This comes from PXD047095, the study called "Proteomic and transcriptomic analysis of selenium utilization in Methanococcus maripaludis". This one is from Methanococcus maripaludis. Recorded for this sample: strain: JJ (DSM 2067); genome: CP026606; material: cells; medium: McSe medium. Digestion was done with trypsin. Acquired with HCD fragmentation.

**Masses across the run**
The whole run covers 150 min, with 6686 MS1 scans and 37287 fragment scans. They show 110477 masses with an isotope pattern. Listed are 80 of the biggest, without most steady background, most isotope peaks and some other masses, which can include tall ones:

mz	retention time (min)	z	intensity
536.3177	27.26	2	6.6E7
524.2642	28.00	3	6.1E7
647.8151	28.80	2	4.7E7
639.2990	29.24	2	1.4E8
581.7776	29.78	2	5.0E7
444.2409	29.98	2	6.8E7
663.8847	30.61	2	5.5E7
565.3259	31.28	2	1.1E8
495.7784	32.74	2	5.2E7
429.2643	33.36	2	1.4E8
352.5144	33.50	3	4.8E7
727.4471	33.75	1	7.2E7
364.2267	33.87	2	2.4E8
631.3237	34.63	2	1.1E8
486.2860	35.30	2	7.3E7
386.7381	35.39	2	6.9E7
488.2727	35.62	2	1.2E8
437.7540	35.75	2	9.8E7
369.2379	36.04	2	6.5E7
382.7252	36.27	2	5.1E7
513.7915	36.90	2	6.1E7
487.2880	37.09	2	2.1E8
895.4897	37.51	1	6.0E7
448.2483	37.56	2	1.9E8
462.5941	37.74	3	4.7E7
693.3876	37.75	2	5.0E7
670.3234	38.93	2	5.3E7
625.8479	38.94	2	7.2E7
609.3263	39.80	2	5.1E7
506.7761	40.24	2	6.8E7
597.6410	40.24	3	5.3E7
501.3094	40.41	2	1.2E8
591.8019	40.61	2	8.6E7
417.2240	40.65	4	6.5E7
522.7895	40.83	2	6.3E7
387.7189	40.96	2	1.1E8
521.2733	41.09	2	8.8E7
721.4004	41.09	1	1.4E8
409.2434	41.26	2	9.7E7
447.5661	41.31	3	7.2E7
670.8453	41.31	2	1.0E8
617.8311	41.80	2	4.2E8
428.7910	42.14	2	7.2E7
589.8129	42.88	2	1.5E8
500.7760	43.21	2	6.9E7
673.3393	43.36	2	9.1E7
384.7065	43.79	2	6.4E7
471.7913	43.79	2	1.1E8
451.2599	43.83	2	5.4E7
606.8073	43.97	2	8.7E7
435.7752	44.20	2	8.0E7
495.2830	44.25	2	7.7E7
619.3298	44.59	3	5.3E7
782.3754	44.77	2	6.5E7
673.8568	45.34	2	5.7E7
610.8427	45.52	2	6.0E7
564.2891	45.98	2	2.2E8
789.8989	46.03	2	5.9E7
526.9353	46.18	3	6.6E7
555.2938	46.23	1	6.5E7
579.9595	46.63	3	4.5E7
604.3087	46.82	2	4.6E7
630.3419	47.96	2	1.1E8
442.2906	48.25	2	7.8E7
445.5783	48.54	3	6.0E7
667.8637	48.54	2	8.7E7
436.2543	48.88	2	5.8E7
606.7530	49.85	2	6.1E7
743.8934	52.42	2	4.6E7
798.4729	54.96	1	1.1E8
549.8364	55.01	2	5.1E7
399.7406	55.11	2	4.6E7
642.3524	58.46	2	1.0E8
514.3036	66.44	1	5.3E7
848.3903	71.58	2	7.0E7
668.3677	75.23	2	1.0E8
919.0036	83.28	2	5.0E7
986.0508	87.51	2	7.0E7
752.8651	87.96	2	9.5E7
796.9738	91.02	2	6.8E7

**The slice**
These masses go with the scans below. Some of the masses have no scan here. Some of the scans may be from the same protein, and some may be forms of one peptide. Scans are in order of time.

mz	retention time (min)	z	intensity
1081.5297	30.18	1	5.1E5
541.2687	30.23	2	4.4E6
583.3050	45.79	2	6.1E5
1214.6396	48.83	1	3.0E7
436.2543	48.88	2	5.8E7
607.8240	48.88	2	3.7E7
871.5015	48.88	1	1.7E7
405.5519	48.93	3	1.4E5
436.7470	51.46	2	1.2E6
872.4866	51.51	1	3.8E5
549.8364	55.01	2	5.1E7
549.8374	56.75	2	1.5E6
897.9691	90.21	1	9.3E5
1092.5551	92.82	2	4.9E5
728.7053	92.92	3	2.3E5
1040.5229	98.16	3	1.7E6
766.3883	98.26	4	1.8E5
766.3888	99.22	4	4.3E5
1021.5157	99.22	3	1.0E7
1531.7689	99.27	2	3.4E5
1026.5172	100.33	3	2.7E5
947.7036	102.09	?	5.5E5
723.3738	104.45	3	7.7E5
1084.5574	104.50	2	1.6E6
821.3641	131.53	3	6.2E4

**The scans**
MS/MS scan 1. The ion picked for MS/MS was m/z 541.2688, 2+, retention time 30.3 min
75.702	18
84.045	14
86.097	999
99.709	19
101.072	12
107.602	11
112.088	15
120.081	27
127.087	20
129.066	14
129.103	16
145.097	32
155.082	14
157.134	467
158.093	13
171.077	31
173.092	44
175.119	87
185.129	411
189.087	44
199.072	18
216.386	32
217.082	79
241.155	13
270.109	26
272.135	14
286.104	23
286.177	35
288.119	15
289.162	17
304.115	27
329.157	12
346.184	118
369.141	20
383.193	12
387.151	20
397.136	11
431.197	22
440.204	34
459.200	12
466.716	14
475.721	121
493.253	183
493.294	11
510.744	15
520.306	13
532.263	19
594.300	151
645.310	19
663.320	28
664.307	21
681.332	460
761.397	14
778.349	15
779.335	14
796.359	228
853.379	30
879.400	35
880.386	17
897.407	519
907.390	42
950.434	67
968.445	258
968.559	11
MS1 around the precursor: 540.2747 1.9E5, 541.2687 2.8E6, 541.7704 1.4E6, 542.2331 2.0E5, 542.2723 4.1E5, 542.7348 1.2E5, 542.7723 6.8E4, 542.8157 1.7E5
Peptide candidates:
1. IATDSTFGNR (firm, 99%)
From: Coenzyme F420 hydrogenase subunit alpha (fruA, A0A2L1CBU4)
Marked peaks: imm(L/I) at 86.097; imm(R-17) at 112.088; imm(F) at 120.081; int AT-28 at 145.097; int AT-18 at 155.082; a2 at 157.134; y1-17 at 158.093; int ST-18 at 171.077; int AT at 173.092; y1 at 175.119; b2 at 185.129; int ST at 189.087; int TD-18 at 199.072; int TD at 217.082; int ATD-18 at 270.109; y2-17 at 272.135; int TDS-18 at 286.104; b3 at 286.177; int ATD at 288.119; y2 at 289.162; int TDS at 304.115; y3-17 at 329.157; y3 at 346.184; b4-18 at 383.193; y8-18^2 at 440.204; y9-18^2 at 475.721; y4 at 493.253; precursor-18^2 at 532.263; y5 at 594.300; y6-18 at 663.320; y6-17 at 664.307; y6 at 681.332; y7-18 at 778.349; y7-17 at 779.335; y7 at 796.359; y8-18 at 879.400; y8-17 at 880.386; y8 at 897.407; y9-18 at 950.434; y9 at 968.445

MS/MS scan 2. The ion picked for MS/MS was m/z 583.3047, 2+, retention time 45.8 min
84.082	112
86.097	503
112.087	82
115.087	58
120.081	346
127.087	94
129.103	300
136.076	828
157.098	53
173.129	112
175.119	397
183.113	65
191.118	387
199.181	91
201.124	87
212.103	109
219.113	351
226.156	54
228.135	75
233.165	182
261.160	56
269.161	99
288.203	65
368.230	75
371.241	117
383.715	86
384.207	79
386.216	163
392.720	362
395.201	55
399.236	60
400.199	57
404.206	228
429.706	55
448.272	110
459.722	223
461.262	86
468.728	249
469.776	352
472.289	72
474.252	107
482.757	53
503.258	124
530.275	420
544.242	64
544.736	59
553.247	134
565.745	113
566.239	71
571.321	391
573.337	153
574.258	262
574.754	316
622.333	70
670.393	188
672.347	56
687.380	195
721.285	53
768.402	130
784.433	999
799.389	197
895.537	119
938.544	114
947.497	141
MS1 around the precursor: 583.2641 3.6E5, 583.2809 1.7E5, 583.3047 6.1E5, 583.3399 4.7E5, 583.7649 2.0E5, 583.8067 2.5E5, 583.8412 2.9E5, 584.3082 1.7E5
Peptide candidates:
1. AFYPNTTPVR (firm, 99%)
From: Coenzyme F420 hydrogenase subunit alpha (fruA, A0A2L1CBU4)
Marked peaks: imm(R-17) at 112.087; imm(F) at 120.081; imm(Y) at 136.076; y1 at 175.119; a2 at 191.118; int PN at 212.103; b2 at 219.113; y3 at 371.241; y7-18^2 at 383.715; y7-17^2 at 384.207; y7^2 at 392.720; y4 at 472.289; y8^2 at 474.252; y5 at 573.337; y6 at 687.380; y7 at 784.433; y8 at 947.497

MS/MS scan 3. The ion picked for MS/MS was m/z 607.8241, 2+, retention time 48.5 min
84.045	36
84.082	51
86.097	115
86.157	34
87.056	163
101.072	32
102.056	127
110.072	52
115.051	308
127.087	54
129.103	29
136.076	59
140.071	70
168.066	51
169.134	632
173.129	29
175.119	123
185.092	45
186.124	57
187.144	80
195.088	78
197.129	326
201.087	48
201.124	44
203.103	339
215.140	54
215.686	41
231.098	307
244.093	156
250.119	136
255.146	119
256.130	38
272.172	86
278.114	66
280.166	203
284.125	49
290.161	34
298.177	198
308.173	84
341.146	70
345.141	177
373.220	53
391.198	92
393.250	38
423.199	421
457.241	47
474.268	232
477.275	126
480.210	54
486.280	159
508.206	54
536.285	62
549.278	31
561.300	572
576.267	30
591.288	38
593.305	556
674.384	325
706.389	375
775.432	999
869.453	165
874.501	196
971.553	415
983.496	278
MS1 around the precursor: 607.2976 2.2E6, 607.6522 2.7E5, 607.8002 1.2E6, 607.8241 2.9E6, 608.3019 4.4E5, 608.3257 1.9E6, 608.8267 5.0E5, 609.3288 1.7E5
Peptide candidates:
1. (+43.01)-AEPVTISPTTR (good, 85%)
From: Coenzyme F420 hydrogenase subunit alpha (fruA, A0A2L1CBU4)
Marked peaks: imm(E-18) at 84.045; imm(L/I) at 86.097; a1 at 87.056; imm(E) at 102.056; b1 at 115.051; y1 at 175.119; b2 at 244.093; int PVT-18 at 280.166; int PVT at 298.177; b3 at 341.146; y4-17 at 457.241; y4 at 474.268; y9-18^2 at 477.275; y9^2 at 486.280; y5 at 561.300; y6 at 674.384; y7 at 775.432; y8 at 874.501; y9 at 971.553

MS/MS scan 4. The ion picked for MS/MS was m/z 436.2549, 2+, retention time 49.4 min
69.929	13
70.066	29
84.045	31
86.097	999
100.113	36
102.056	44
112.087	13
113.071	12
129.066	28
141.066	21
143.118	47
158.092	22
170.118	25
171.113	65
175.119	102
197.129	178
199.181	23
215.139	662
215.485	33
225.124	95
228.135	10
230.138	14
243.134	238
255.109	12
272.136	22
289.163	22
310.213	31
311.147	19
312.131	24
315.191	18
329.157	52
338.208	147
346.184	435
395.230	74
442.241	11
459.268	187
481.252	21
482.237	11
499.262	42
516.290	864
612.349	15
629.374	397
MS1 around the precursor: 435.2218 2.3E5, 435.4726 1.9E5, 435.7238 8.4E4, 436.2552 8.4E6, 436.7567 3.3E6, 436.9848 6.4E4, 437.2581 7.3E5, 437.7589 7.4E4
Peptide candidates:
1. ELLGLGNR (firm, 99%)
From: Coenzyme F420 hydrogenase subunit alpha (fruA, A0A2L1CBU4)
Marked peaks: imm(E-18) at 84.045; imm(L/I) at 86.097; a1 at 102.056; imm(R-17) at 112.087; int LG-28 at 143.118; y1-17 at 158.092; int LG at 171.113; y1 at 175.119; a2 at 215.139; b2-18 at 225.124; int GLG at 228.135; y4^2 at 230.138; b2 at 243.134; y2-17 at 272.136; y2 at 289.163; y6^2 at 315.191; y3-17 at 329.157; b3-18 at 338.208; y3 at 346.184; b4-18 at 395.230; y4-17 at 442.241; y4 at 459.268; y5-17 at 499.262; y5 at 516.290; y6-17 at 612.349; y6 at 629.374

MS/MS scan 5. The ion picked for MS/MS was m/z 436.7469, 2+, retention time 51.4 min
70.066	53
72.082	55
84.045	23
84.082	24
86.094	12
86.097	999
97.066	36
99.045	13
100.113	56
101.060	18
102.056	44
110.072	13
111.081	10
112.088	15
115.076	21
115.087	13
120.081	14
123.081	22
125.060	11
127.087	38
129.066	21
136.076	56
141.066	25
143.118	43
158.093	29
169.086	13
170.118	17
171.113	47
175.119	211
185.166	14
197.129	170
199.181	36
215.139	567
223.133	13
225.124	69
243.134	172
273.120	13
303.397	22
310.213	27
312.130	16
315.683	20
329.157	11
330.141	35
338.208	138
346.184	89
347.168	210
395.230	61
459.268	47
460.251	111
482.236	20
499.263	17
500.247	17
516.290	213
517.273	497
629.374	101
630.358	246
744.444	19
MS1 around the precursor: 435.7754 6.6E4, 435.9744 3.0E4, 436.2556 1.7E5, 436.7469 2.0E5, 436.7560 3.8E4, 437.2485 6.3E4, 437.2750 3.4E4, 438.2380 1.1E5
Against scan 4, this peptide measures about 0.98 Da heavier. Recurring here: scan 4's b2 and y1. Moved by the same mass, divided by the ion's charge: that scan's y3 to 347.168, y4 to 460.251, y5 to 517.273, y6 to 630.358, y6^2 to 315.683.
Peptide candidates:
1. ELLGLGN(+0.98)R (firm, 99%)
From: Coenzyme F420 hydrogenase subunit alpha (fruA, A0A2L1CBU4)
Marked peaks: imm(E-18) at 84.045; imm(L/I) at 86.097; a1 at 102.056; imm(R-17) at 112.088; int LG-28 at 143.118; y1-17 at 158.093; int LG at 171.113; y1 at 175.119; a2 at 215.139; b2-18 at 225.124; b2 at 243.134; y2-17 at 273.120; y6^2 at 315.683; y3-18 at 329.157; y3-17 at 330.141; b3-18 at 338.208; y3 at 347.168; b4-18 at 395.230; y4 at 460.251; y5-17 at 500.247; y5 at 517.273; y6 at 630.358

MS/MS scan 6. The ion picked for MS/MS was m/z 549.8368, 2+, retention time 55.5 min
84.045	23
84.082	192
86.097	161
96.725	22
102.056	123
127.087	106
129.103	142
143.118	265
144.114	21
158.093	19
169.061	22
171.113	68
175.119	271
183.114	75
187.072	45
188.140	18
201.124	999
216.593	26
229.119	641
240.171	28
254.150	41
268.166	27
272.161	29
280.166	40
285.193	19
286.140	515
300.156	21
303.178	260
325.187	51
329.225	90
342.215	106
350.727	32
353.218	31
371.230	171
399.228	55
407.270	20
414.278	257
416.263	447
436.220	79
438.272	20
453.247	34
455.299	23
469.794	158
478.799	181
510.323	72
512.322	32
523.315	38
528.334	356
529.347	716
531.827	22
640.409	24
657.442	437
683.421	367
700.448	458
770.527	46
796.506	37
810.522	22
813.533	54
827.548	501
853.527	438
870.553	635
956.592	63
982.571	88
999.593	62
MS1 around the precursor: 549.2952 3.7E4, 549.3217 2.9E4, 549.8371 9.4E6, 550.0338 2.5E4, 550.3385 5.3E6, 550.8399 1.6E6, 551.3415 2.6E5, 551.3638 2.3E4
Peptide candidates:
1. VEGIK(+43.01)LIQR (fair, 80%)
2. (+43.01)-VEGIKLIQR (speculative, 5%)
These differ only in where the modification sits.
From: Coenzyme F420 hydrogenase subunit alpha (fruA, A0A2L1CBU4)
Marked peaks, assuming the first: imm(E-18) at 84.045; imm(L/I) at 86.097; imm(E) at 102.056; int GI-28 at 143.118; y1-17 at 158.093; int EG-18 at 169.061; int GI at 171.113; y1 at 175.119; int EG at 187.072; a2 at 201.124; b2 at 229.119; int IK(+43.01) at 285.193; b3 at 286.140; int EGI at 300.156; y2 at 303.178; int GIK(+43.01) at 342.215; y5^2 at 350.727; a4 at 371.230; b4 at 399.228; y6^2 at 407.270; y3 at 416.263; int GIK(+43.01)L at 455.299; y4-17 at 512.322; y4 at 529.347; y5 at 700.448; y6 at 813.533; y7-17 at 853.527; y7 at 870.553; y8-17 at 982.571; y8 at 999.593

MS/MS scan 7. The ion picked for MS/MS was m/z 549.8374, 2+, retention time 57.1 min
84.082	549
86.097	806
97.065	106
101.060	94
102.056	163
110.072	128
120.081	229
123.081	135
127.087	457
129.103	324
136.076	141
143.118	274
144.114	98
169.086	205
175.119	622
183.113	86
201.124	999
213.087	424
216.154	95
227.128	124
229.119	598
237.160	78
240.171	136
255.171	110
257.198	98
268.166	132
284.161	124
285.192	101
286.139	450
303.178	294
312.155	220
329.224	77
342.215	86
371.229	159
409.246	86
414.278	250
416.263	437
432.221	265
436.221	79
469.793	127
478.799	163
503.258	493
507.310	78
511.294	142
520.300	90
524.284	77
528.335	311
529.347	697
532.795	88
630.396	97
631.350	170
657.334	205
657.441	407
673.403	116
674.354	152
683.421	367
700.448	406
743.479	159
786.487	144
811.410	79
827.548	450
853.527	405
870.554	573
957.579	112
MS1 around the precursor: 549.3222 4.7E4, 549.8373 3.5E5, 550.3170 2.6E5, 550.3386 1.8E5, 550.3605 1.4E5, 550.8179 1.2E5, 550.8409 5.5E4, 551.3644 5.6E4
Peptide candidates:
1. VEGIK(+43.01)LIQR (fair, 80%)
2. (+43.01)-VEGIKLIQR (speculative, 5%)
These differ only in where the modification sits.
From: Coenzyme F420 hydrogenase subunit alpha (fruA, A0A2L1CBU4)
Marked peaks, assuming the first: imm(L/I) at 86.097; imm(E) at 102.056; y1 at 175.119; a2 at 201.124; b2 at 229.119; int IK(+43.01)-28 at 257.198; int IK(+43.01) at 285.192; b3 at 286.139; y2 at 303.178; y5-17^2 at 342.215; y3 at 416.263; y4 at 529.347; y5 at 700.448; y7-17 at 853.527; y7 at 870.554

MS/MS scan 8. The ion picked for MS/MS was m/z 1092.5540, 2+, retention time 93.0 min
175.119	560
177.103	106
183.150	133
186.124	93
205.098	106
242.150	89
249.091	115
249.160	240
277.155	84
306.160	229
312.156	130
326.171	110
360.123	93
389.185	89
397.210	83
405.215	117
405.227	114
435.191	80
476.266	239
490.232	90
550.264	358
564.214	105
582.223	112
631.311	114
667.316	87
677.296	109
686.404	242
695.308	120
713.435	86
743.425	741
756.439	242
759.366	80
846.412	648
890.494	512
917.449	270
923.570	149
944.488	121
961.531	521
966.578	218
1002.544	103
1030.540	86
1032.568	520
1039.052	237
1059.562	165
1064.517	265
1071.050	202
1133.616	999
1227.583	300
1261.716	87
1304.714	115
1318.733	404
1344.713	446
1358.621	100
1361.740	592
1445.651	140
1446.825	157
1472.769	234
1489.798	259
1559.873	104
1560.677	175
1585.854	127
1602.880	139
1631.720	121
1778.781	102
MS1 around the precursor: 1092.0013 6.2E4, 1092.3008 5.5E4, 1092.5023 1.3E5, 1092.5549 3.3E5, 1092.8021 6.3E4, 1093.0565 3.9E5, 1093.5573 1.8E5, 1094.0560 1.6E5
Peptide candidates:
1. GFETM(+15.99)LQGK(+43.01)TAAFGPIAVMR (good, 90%)
From: Coenzyme F420 hydrogenase subunit alpha (fruA, A0A2L1CBU4)
Marked peaks: y1 at 175.119; a2 at 177.103; b2 at 205.098; int LQ at 242.150; int TM(+15.99) at 249.091; y2 at 306.160; int M(+15.99)LQ at 389.185; y3 at 405.227; b4 at 435.191; y4 at 476.266; int TM(+15.99)LQ at 490.232; b5-18 at 564.214; b5 at 582.223; b6-64 at 631.311; a6 at 667.316; b6-18 at 677.296; y6 at 686.404; b6 at 695.308; y7 at 743.425; b7-64 at 759.366; b16-17^2 at 846.412; y8 at 890.494; y9 at 961.531; y10 at 1032.568; y11 at 1133.616; y12 at 1304.714; y13-17 at 1344.713; y13 at 1361.740; y14-17 at 1472.769; y14 at 1489.798; y15-17 at 1585.854; y15 at 1602.880

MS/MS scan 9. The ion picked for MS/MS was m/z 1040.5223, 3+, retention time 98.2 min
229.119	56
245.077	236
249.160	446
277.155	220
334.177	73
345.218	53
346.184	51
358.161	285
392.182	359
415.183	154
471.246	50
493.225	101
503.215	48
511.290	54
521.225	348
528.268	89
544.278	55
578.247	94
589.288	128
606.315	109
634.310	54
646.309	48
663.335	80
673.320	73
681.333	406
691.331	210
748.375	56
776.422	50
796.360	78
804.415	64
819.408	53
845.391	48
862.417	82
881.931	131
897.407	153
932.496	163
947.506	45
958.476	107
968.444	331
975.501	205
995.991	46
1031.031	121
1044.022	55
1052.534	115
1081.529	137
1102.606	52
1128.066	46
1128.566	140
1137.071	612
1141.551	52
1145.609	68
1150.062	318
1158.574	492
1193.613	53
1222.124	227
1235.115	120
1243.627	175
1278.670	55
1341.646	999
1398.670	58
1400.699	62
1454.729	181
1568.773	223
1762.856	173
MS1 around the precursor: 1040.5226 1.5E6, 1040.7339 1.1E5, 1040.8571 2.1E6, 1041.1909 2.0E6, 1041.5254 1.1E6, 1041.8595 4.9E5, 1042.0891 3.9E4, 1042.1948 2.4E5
Relative to scan 1, the neutral mass is about 2038.02 Da heavier. Shared peaks include scan 1's y3, y6, y7, y8 and y9.
Peptide candidates:
1. YLDEIGIPDLGK(+100.02)HNLPYIATDSTFGNR (good, 85%)
From: Coenzyme F420 hydrogenase subunit alpha (fruA, A0A2L1CBU4)
Marked peaks: int LD at 229.119; int DE at 245.077; a2 at 249.160; b2 at 277.155; y3 at 346.184; int LDE at 358.161; b3 at 392.182; int DEIG at 415.183; int LDEI at 471.246; b4-18 at 503.215; b4 at 521.225; a5 at 606.315; b5 at 634.310; a6 at 663.335; b6-18 at 673.320; y6 at 681.333; b6 at 691.331; a7 at 776.422; y7 at 796.360; b7 at 804.415; y8 at 897.407; y16-18^2 at 958.476; y9 at 968.444; y17^2 at 995.991; y18-17^2 at 1044.022; y18^2 at 1052.534; y10 at 1081.529; y20-17^2 at 1150.062; y20^2 at 1158.574; y22-17^2 at 1235.115; y22^2 at 1243.627; y12 at 1341.646; y13 at 1454.729; y14 at 1568.773

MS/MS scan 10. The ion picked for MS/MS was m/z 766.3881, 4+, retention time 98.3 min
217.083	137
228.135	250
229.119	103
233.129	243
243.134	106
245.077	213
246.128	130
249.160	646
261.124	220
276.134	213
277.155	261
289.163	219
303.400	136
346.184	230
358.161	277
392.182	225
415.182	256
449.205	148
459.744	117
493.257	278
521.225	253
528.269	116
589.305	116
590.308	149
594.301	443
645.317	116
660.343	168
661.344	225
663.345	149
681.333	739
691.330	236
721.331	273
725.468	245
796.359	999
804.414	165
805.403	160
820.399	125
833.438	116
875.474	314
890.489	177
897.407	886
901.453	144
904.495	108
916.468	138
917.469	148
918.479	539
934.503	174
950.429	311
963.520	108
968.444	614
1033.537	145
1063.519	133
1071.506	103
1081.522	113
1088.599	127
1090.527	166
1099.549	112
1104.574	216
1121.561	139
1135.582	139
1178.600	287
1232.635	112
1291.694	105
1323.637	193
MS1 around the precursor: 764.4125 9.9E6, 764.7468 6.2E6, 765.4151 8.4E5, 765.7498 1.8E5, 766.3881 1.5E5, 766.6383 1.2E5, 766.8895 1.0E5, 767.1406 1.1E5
Relative to scan 9, this peptide measures about 57.02 Da lighter. Recurring here: that scan's b6, b7, y3, y6, y7, y8, y9 and y10.
Peptide candidates:
1. YLDEIGIPDLGK(+43.01)HNLPYIATDSTFGNR (good, 85%)
From: Coenzyme F420 hydrogenase subunit alpha (fruA, A0A2L1CBU4)
Marked peaks: int TD at 217.083; int NL at 228.135; int LD at 229.119; int PY-28 at 233.129; int EI at 243.134; int DE at 245.077; a2 at 249.160; int PY at 261.124; b2 at 277.155; y2 at 289.163; y3 at 346.184; int LDE at 358.161; b3 at 392.182; int DEIG at 415.182; y8^2 at 449.205; y4 at 493.257; b4 at 521.225; y5 at 594.301; y17^3 at 645.317; b17^3 at 661.344; y6 at 681.333; b6 at 691.330; y7 at 796.359; b7 at 804.414; y8 at 897.407; y9-18 at 950.429; y9 at 968.444; y10-18 at 1063.519; y10 at 1081.522; y20-17^2 at 1121.561; y12-18 at 1323.637

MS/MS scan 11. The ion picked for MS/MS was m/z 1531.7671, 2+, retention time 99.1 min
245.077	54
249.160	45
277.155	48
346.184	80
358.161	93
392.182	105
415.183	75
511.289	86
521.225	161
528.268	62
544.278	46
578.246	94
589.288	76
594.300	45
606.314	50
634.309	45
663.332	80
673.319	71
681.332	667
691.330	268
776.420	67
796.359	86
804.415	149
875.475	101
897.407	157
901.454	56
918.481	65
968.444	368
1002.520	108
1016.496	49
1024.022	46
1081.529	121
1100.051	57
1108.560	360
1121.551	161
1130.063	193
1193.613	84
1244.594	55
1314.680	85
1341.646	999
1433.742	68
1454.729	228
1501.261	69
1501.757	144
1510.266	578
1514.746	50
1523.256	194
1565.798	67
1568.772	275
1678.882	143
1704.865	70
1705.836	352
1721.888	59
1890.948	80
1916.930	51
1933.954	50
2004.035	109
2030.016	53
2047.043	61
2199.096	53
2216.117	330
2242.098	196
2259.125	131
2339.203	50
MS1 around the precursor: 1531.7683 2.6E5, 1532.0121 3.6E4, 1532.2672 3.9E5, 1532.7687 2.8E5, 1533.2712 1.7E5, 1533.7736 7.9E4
Same neutral mass as scan 10, in a different charge state. Recurring here: that scan's b7, y3, y5, y6, y7, y8, y9 and y10.
Peptide candidates:
1. YLDEIGIPDLGK(+43.01)HNLPYIATDSTFGNR (good, 90%)
From: Coenzyme F420 hydrogenase subunit alpha (fruA, A0A2L1CBU4)
Marked peaks: int DE at 245.077; a2 at 249.160; b2 at 277.155; y3 at 346.184; int LDE at 358.161; b3 at 392.182; int DEIG at 415.183; b4 at 521.225; y5 at 594.300; a5 at 606.314; b5 at 634.309; a6 at 663.332; b6-18 at 673.319; y6 at 681.332; b6 at 691.330; a7 at 776.420; y7 at 796.359; b7 at 804.415; y8 at 897.407; y9 at 968.444; b9 at 1016.496; y18^2 at 1024.022; y10 at 1081.529; y20-17^2 at 1121.551; y20^2 at 1130.063; y11 at 1244.594; y12 at 1341.646; y13 at 1454.729; precursor-17^2 at 1523.256; y14 at 1568.772; b15-17 at 1704.865; y15 at 1705.836; b15 at 1721.888; y17-17 at 1916.930; y17 at 1933.954; y18-17 at 2030.016; y18 at 2047.043; y20-17 at 2242.098; y20 at 2259.125

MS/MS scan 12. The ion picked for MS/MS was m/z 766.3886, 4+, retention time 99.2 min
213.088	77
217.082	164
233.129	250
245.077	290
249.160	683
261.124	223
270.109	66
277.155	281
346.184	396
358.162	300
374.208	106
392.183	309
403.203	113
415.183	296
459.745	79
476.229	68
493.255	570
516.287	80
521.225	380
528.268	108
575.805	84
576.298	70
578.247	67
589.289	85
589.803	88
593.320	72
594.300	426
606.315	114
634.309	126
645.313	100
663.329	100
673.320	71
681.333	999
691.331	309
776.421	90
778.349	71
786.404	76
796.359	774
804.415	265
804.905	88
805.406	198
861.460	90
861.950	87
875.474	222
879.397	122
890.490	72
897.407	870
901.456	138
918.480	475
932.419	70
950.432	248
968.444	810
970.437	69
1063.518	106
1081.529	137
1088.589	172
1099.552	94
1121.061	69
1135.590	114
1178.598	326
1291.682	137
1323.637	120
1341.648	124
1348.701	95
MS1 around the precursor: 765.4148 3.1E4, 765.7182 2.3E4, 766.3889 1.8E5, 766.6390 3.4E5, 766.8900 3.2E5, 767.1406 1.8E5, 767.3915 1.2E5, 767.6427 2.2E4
Same precursor as scan 10. The peaks in common include that scan's y3, y4, y5, y6, y7, y8, y9 and y10.
Peptide candidates:
1. YLDEIGIPDLGK(+43.01)HNLPYIATDSTFGNR (fair, 70%)
From: Coenzyme F420 hydrogenase subunit alpha (fruA, A0A2L1CBU4), if the peptide is right
Marked peaks: int PD at 213.088; int TD at 217.082; int PY-28 at 233.129; int DE at 245.077; a2 at 249.160; int PY at 261.124; b2 at 277.155; y3 at 346.184; int LDE at 358.162; int LPY at 374.208; b3 at 392.183; int DEIG at 415.183; y4-17 at 476.229; y4 at 493.255; b4 at 521.225; y5 at 594.300; a5 at 606.315; b5 at 634.309; b6-18 at 673.320; y6 at 681.333; b6 at 691.331; a7 at 776.421; y7-18 at 778.349; b7-18 at 786.404; y7 at 796.359; b7 at 804.415; b14^2 at 804.905; y8-18 at 879.397; y8 at 897.407; y9-18 at 950.432; y9 at 968.444; y10-18 at 1063.518; y10 at 1081.529; y20-18^2 at 1121.061; y12-18 at 1323.637; y12 at 1341.648

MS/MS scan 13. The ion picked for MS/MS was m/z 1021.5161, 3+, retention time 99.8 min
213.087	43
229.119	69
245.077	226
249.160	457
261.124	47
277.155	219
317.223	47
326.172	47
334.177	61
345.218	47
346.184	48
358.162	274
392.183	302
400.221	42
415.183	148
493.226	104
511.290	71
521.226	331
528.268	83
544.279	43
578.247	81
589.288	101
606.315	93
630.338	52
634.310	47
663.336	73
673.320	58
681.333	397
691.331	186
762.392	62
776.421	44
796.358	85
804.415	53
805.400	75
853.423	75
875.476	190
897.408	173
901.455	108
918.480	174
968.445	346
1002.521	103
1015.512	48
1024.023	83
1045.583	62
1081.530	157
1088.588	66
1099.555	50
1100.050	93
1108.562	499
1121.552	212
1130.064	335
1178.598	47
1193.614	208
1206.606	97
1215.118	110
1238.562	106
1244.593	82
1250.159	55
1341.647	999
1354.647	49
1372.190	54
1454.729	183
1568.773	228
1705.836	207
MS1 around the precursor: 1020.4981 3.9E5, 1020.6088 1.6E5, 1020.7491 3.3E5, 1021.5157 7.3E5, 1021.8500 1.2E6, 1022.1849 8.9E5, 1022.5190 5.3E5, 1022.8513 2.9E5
The same neutral mass as scan 10, at another charge, but 2 min later. Shared peaks include scan 10's b6, b7, y3, y6, y7, y8, y9 and y10.
Peptide candidates:
1. YLDEIGIPDLGK(+43.01)HNLPYIATDSTFGNR (good, 90%)
From: Coenzyme F420 hydrogenase subunit alpha (fruA, A0A2L1CBU4)
Marked peaks: int PD at 213.087; int LD at 229.119; int DE at 245.077; a2 at 249.160; int PY at 261.124; b2 at 277.155; int IPD at 326.172; y3 at 346.184; int LDE at 358.162; b3 at 392.183; int DEIG at 415.183; b4 at 521.226; a5 at 606.315; b5 at 634.310; a6 at 663.336; b6-18 at 673.320; y6 at 681.333; b6 at 691.331; a7 at 776.421; y7 at 796.358; b7 at 804.415; y15^2 at 853.423; y8 at 897.408; y9 at 968.445; precursor-18^3 at 1015.512; y18^2 at 1024.023; y10 at 1081.530; y20-17^2 at 1121.552; y20^2 at 1130.064; y22-17^2 at 1206.606; y22^2 at 1215.118; y11 at 1244.593; y12 at 1341.647; y13 at 1454.729; y14 at 1568.773; y15 at 1705.836

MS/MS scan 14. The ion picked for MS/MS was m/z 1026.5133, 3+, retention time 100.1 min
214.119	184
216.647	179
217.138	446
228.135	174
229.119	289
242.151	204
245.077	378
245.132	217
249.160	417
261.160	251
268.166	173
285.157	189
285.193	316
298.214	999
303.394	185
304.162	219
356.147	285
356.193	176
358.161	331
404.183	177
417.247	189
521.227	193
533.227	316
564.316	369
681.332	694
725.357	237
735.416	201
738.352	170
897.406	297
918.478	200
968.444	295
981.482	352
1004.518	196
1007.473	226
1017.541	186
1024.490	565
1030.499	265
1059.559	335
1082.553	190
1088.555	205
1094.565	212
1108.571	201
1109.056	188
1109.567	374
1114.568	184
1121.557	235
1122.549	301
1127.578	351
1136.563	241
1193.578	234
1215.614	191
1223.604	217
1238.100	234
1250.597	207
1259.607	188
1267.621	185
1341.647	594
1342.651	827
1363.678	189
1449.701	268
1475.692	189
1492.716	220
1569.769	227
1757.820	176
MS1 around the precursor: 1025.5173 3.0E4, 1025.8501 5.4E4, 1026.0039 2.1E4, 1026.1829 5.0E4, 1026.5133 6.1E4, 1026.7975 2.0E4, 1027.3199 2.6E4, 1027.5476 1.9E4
Peptide candidates: unidentified

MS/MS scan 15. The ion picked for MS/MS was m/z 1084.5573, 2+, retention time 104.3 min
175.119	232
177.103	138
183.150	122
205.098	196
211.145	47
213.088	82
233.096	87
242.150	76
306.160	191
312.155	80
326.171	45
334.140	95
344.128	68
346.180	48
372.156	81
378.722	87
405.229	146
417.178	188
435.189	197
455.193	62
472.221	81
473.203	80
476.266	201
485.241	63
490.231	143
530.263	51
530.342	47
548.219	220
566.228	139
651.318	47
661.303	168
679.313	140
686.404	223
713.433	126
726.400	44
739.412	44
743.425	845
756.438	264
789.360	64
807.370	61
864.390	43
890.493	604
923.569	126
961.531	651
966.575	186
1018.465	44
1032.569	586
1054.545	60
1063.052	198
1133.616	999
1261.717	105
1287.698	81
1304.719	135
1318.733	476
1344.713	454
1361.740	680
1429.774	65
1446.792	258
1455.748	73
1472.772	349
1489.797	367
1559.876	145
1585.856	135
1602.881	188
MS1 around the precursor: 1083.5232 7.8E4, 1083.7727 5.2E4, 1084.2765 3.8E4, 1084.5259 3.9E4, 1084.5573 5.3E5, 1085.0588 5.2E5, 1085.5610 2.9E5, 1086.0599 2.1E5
Against scan 8, this peptide measures about 15.99 Da lighter. Shared peaks include scan 8's y8, y9, y10, y11, y12, y13, y14 and y15. Shifted by that mass: that scan's b5 to 566.228, b6 to 679.313.
Peptide candidates:
1. GFETMLQGK(+43.01)TAAFGPIAVMR (good, 90%)
From: Coenzyme F420 hydrogenase subunit alpha (fruA, A0A2L1CBU4)
Marked peaks: y1 at 175.119; a2 at 177.103; int PI-28 at 183.150; b2 at 205.098; int PI at 211.145; int TM at 233.096; int LQ at 242.150; y2 at 306.160; b3 at 334.140; int TML at 346.180; y3 at 405.229; b4-18 at 417.178; b4 at 435.189; y4 at 476.266; b5-18 at 548.219; b5 at 566.228; a6 at 651.318; b6-18 at 661.303; b6 at 679.313; y6 at 686.404; y7-17 at 726.400; y7 at 743.425; b7-18 at 789.360; b7 at 807.370; b8 at 864.390; y8 at 890.493; y9 at 961.531; b9-17 at 1018.465; y10 at 1032.569; y11 at 1133.616; y12-17 at 1287.698; y12 at 1304.719; y13-17 at 1344.713; y13 at 1361.740; y14-17 at 1472.772; y14 at 1489.797; y15-17 at 1585.856; y15 at 1602.881

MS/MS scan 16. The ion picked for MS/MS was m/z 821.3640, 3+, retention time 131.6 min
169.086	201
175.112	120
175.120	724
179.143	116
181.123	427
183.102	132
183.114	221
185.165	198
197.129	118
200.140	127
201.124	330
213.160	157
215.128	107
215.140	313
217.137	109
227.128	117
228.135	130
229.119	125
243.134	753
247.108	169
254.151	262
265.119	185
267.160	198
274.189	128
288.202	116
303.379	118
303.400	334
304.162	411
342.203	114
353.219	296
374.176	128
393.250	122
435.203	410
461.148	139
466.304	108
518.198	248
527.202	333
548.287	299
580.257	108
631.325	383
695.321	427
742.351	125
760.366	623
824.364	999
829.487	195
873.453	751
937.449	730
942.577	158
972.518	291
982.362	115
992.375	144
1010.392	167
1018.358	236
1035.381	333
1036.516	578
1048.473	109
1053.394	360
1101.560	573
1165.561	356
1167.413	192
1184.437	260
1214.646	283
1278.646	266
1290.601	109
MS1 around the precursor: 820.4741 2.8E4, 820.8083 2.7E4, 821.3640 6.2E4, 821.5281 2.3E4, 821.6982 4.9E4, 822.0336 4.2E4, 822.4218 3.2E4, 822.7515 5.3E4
Peptide candidates:
1. EYEK(+43.01)DC(+57.02)NAMLEVLEM(+15.99)LMER (good, 85%)
From: Coenzyme F420 hydrogenase subunit alpha (fruA, A0A2L1CBU4)
Marked peaks: y1 at 175.120; int VL-28 at 185.165; int EV-28 at 201.124; int VL at 213.160; int LE-28 at 215.140; int EV at 229.119; int LE at 243.134; a2 at 265.119; y2 at 304.162; int LEV at 342.203; int MLE at 374.176; y3 at 435.203; int DC(+57.02)NA at 461.148; b8-18^2 at 518.198; b8^2 at 527.202; y4 at 548.287; y5-64 at 631.325; y5 at 695.321; y6-64 at 760.366; y6 at 824.364; y7-64 at 873.453; y7 at 937.449; y8-64 at 972.518; b7 at 982.362; b8-18 at 1035.381; y8 at 1036.516; b8 at 1053.394; y9-64 at 1101.560; y9 at 1165.561; b9-17 at 1167.413; b9 at 1184.437; y10-64 at 1214.646; y10 at 1278.646

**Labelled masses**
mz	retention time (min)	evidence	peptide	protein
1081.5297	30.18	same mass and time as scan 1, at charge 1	IATDSTFGNR	fruA
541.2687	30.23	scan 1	IATDSTFGNR	fruA
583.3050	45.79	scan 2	AFYPNTTPVR	fruA
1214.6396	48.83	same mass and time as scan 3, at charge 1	(+43.01)-AEPVTISPTTR	fruA
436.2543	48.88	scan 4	ELLGLGNR	fruA
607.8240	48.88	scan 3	(+43.01)-AEPVTISPTTR	fruA
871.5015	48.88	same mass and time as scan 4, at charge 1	ELLGLGNR	fruA
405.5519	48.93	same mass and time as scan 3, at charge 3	(+43.01)-AEPVTISPTTR	fruA
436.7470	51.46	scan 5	ELLGLGN(+0.98)R	fruA
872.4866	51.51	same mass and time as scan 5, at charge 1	ELLGLGN(+0.98)R	fruA
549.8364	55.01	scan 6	VEGIK(+43.01)LIQR (site uncertain)	fruA
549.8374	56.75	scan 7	VEGIK(+43.01)LIQR (site uncertain)	fruA
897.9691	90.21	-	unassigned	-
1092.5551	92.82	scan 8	GFETM(+15.99)LQGK(+43.01)TAAFGPIAVMR	fruA
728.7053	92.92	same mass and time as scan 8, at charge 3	GFETM(+15.99)LQGK(+43.01)TAAFGPIAVMR	fruA
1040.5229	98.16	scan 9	YLDEIGIPDLGK(+100.02)HNLPYIATDSTFGNR	fruA
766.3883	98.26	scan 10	YLDEIGIPDLGK(+43.01)HNLPYIATDSTFGNR	fruA
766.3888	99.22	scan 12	YLDEIGIPDLGK(+43.01)HNLPYIATDSTFGNR (uncertain)	fruA, if the peptide is right
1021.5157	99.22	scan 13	YLDEIGIPDLGK(+43.01)HNLPYIATDSTFGNR	fruA
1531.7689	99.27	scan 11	YLDEIGIPDLGK(+43.01)HNLPYIATDSTFGNR	fruA
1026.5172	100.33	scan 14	unassigned	-
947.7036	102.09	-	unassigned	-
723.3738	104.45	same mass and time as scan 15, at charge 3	GFETMLQGK(+43.01)TAAFGPIAVMR	fruA
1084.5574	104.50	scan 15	GFETMLQGK(+43.01)TAAFGPIAVMR	fruA
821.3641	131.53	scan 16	EYEK(+43.01)DC(+57.02)NAMLEVLEM(+15.99)LMER	fruA

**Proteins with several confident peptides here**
- Scans 1, 2, 3, 4, 5, 6, 7, 8, 9, 10, 11, 13, 15 and 16: 8 peptides of Coenzyme F420 hydrogenase subunit alpha (fruA, A0A2L1CBU4). These scans cover residues 2-12, 32-61, 95-102, 128-136 and 181-226 of its 414 residues. Scan 12 may belong here too.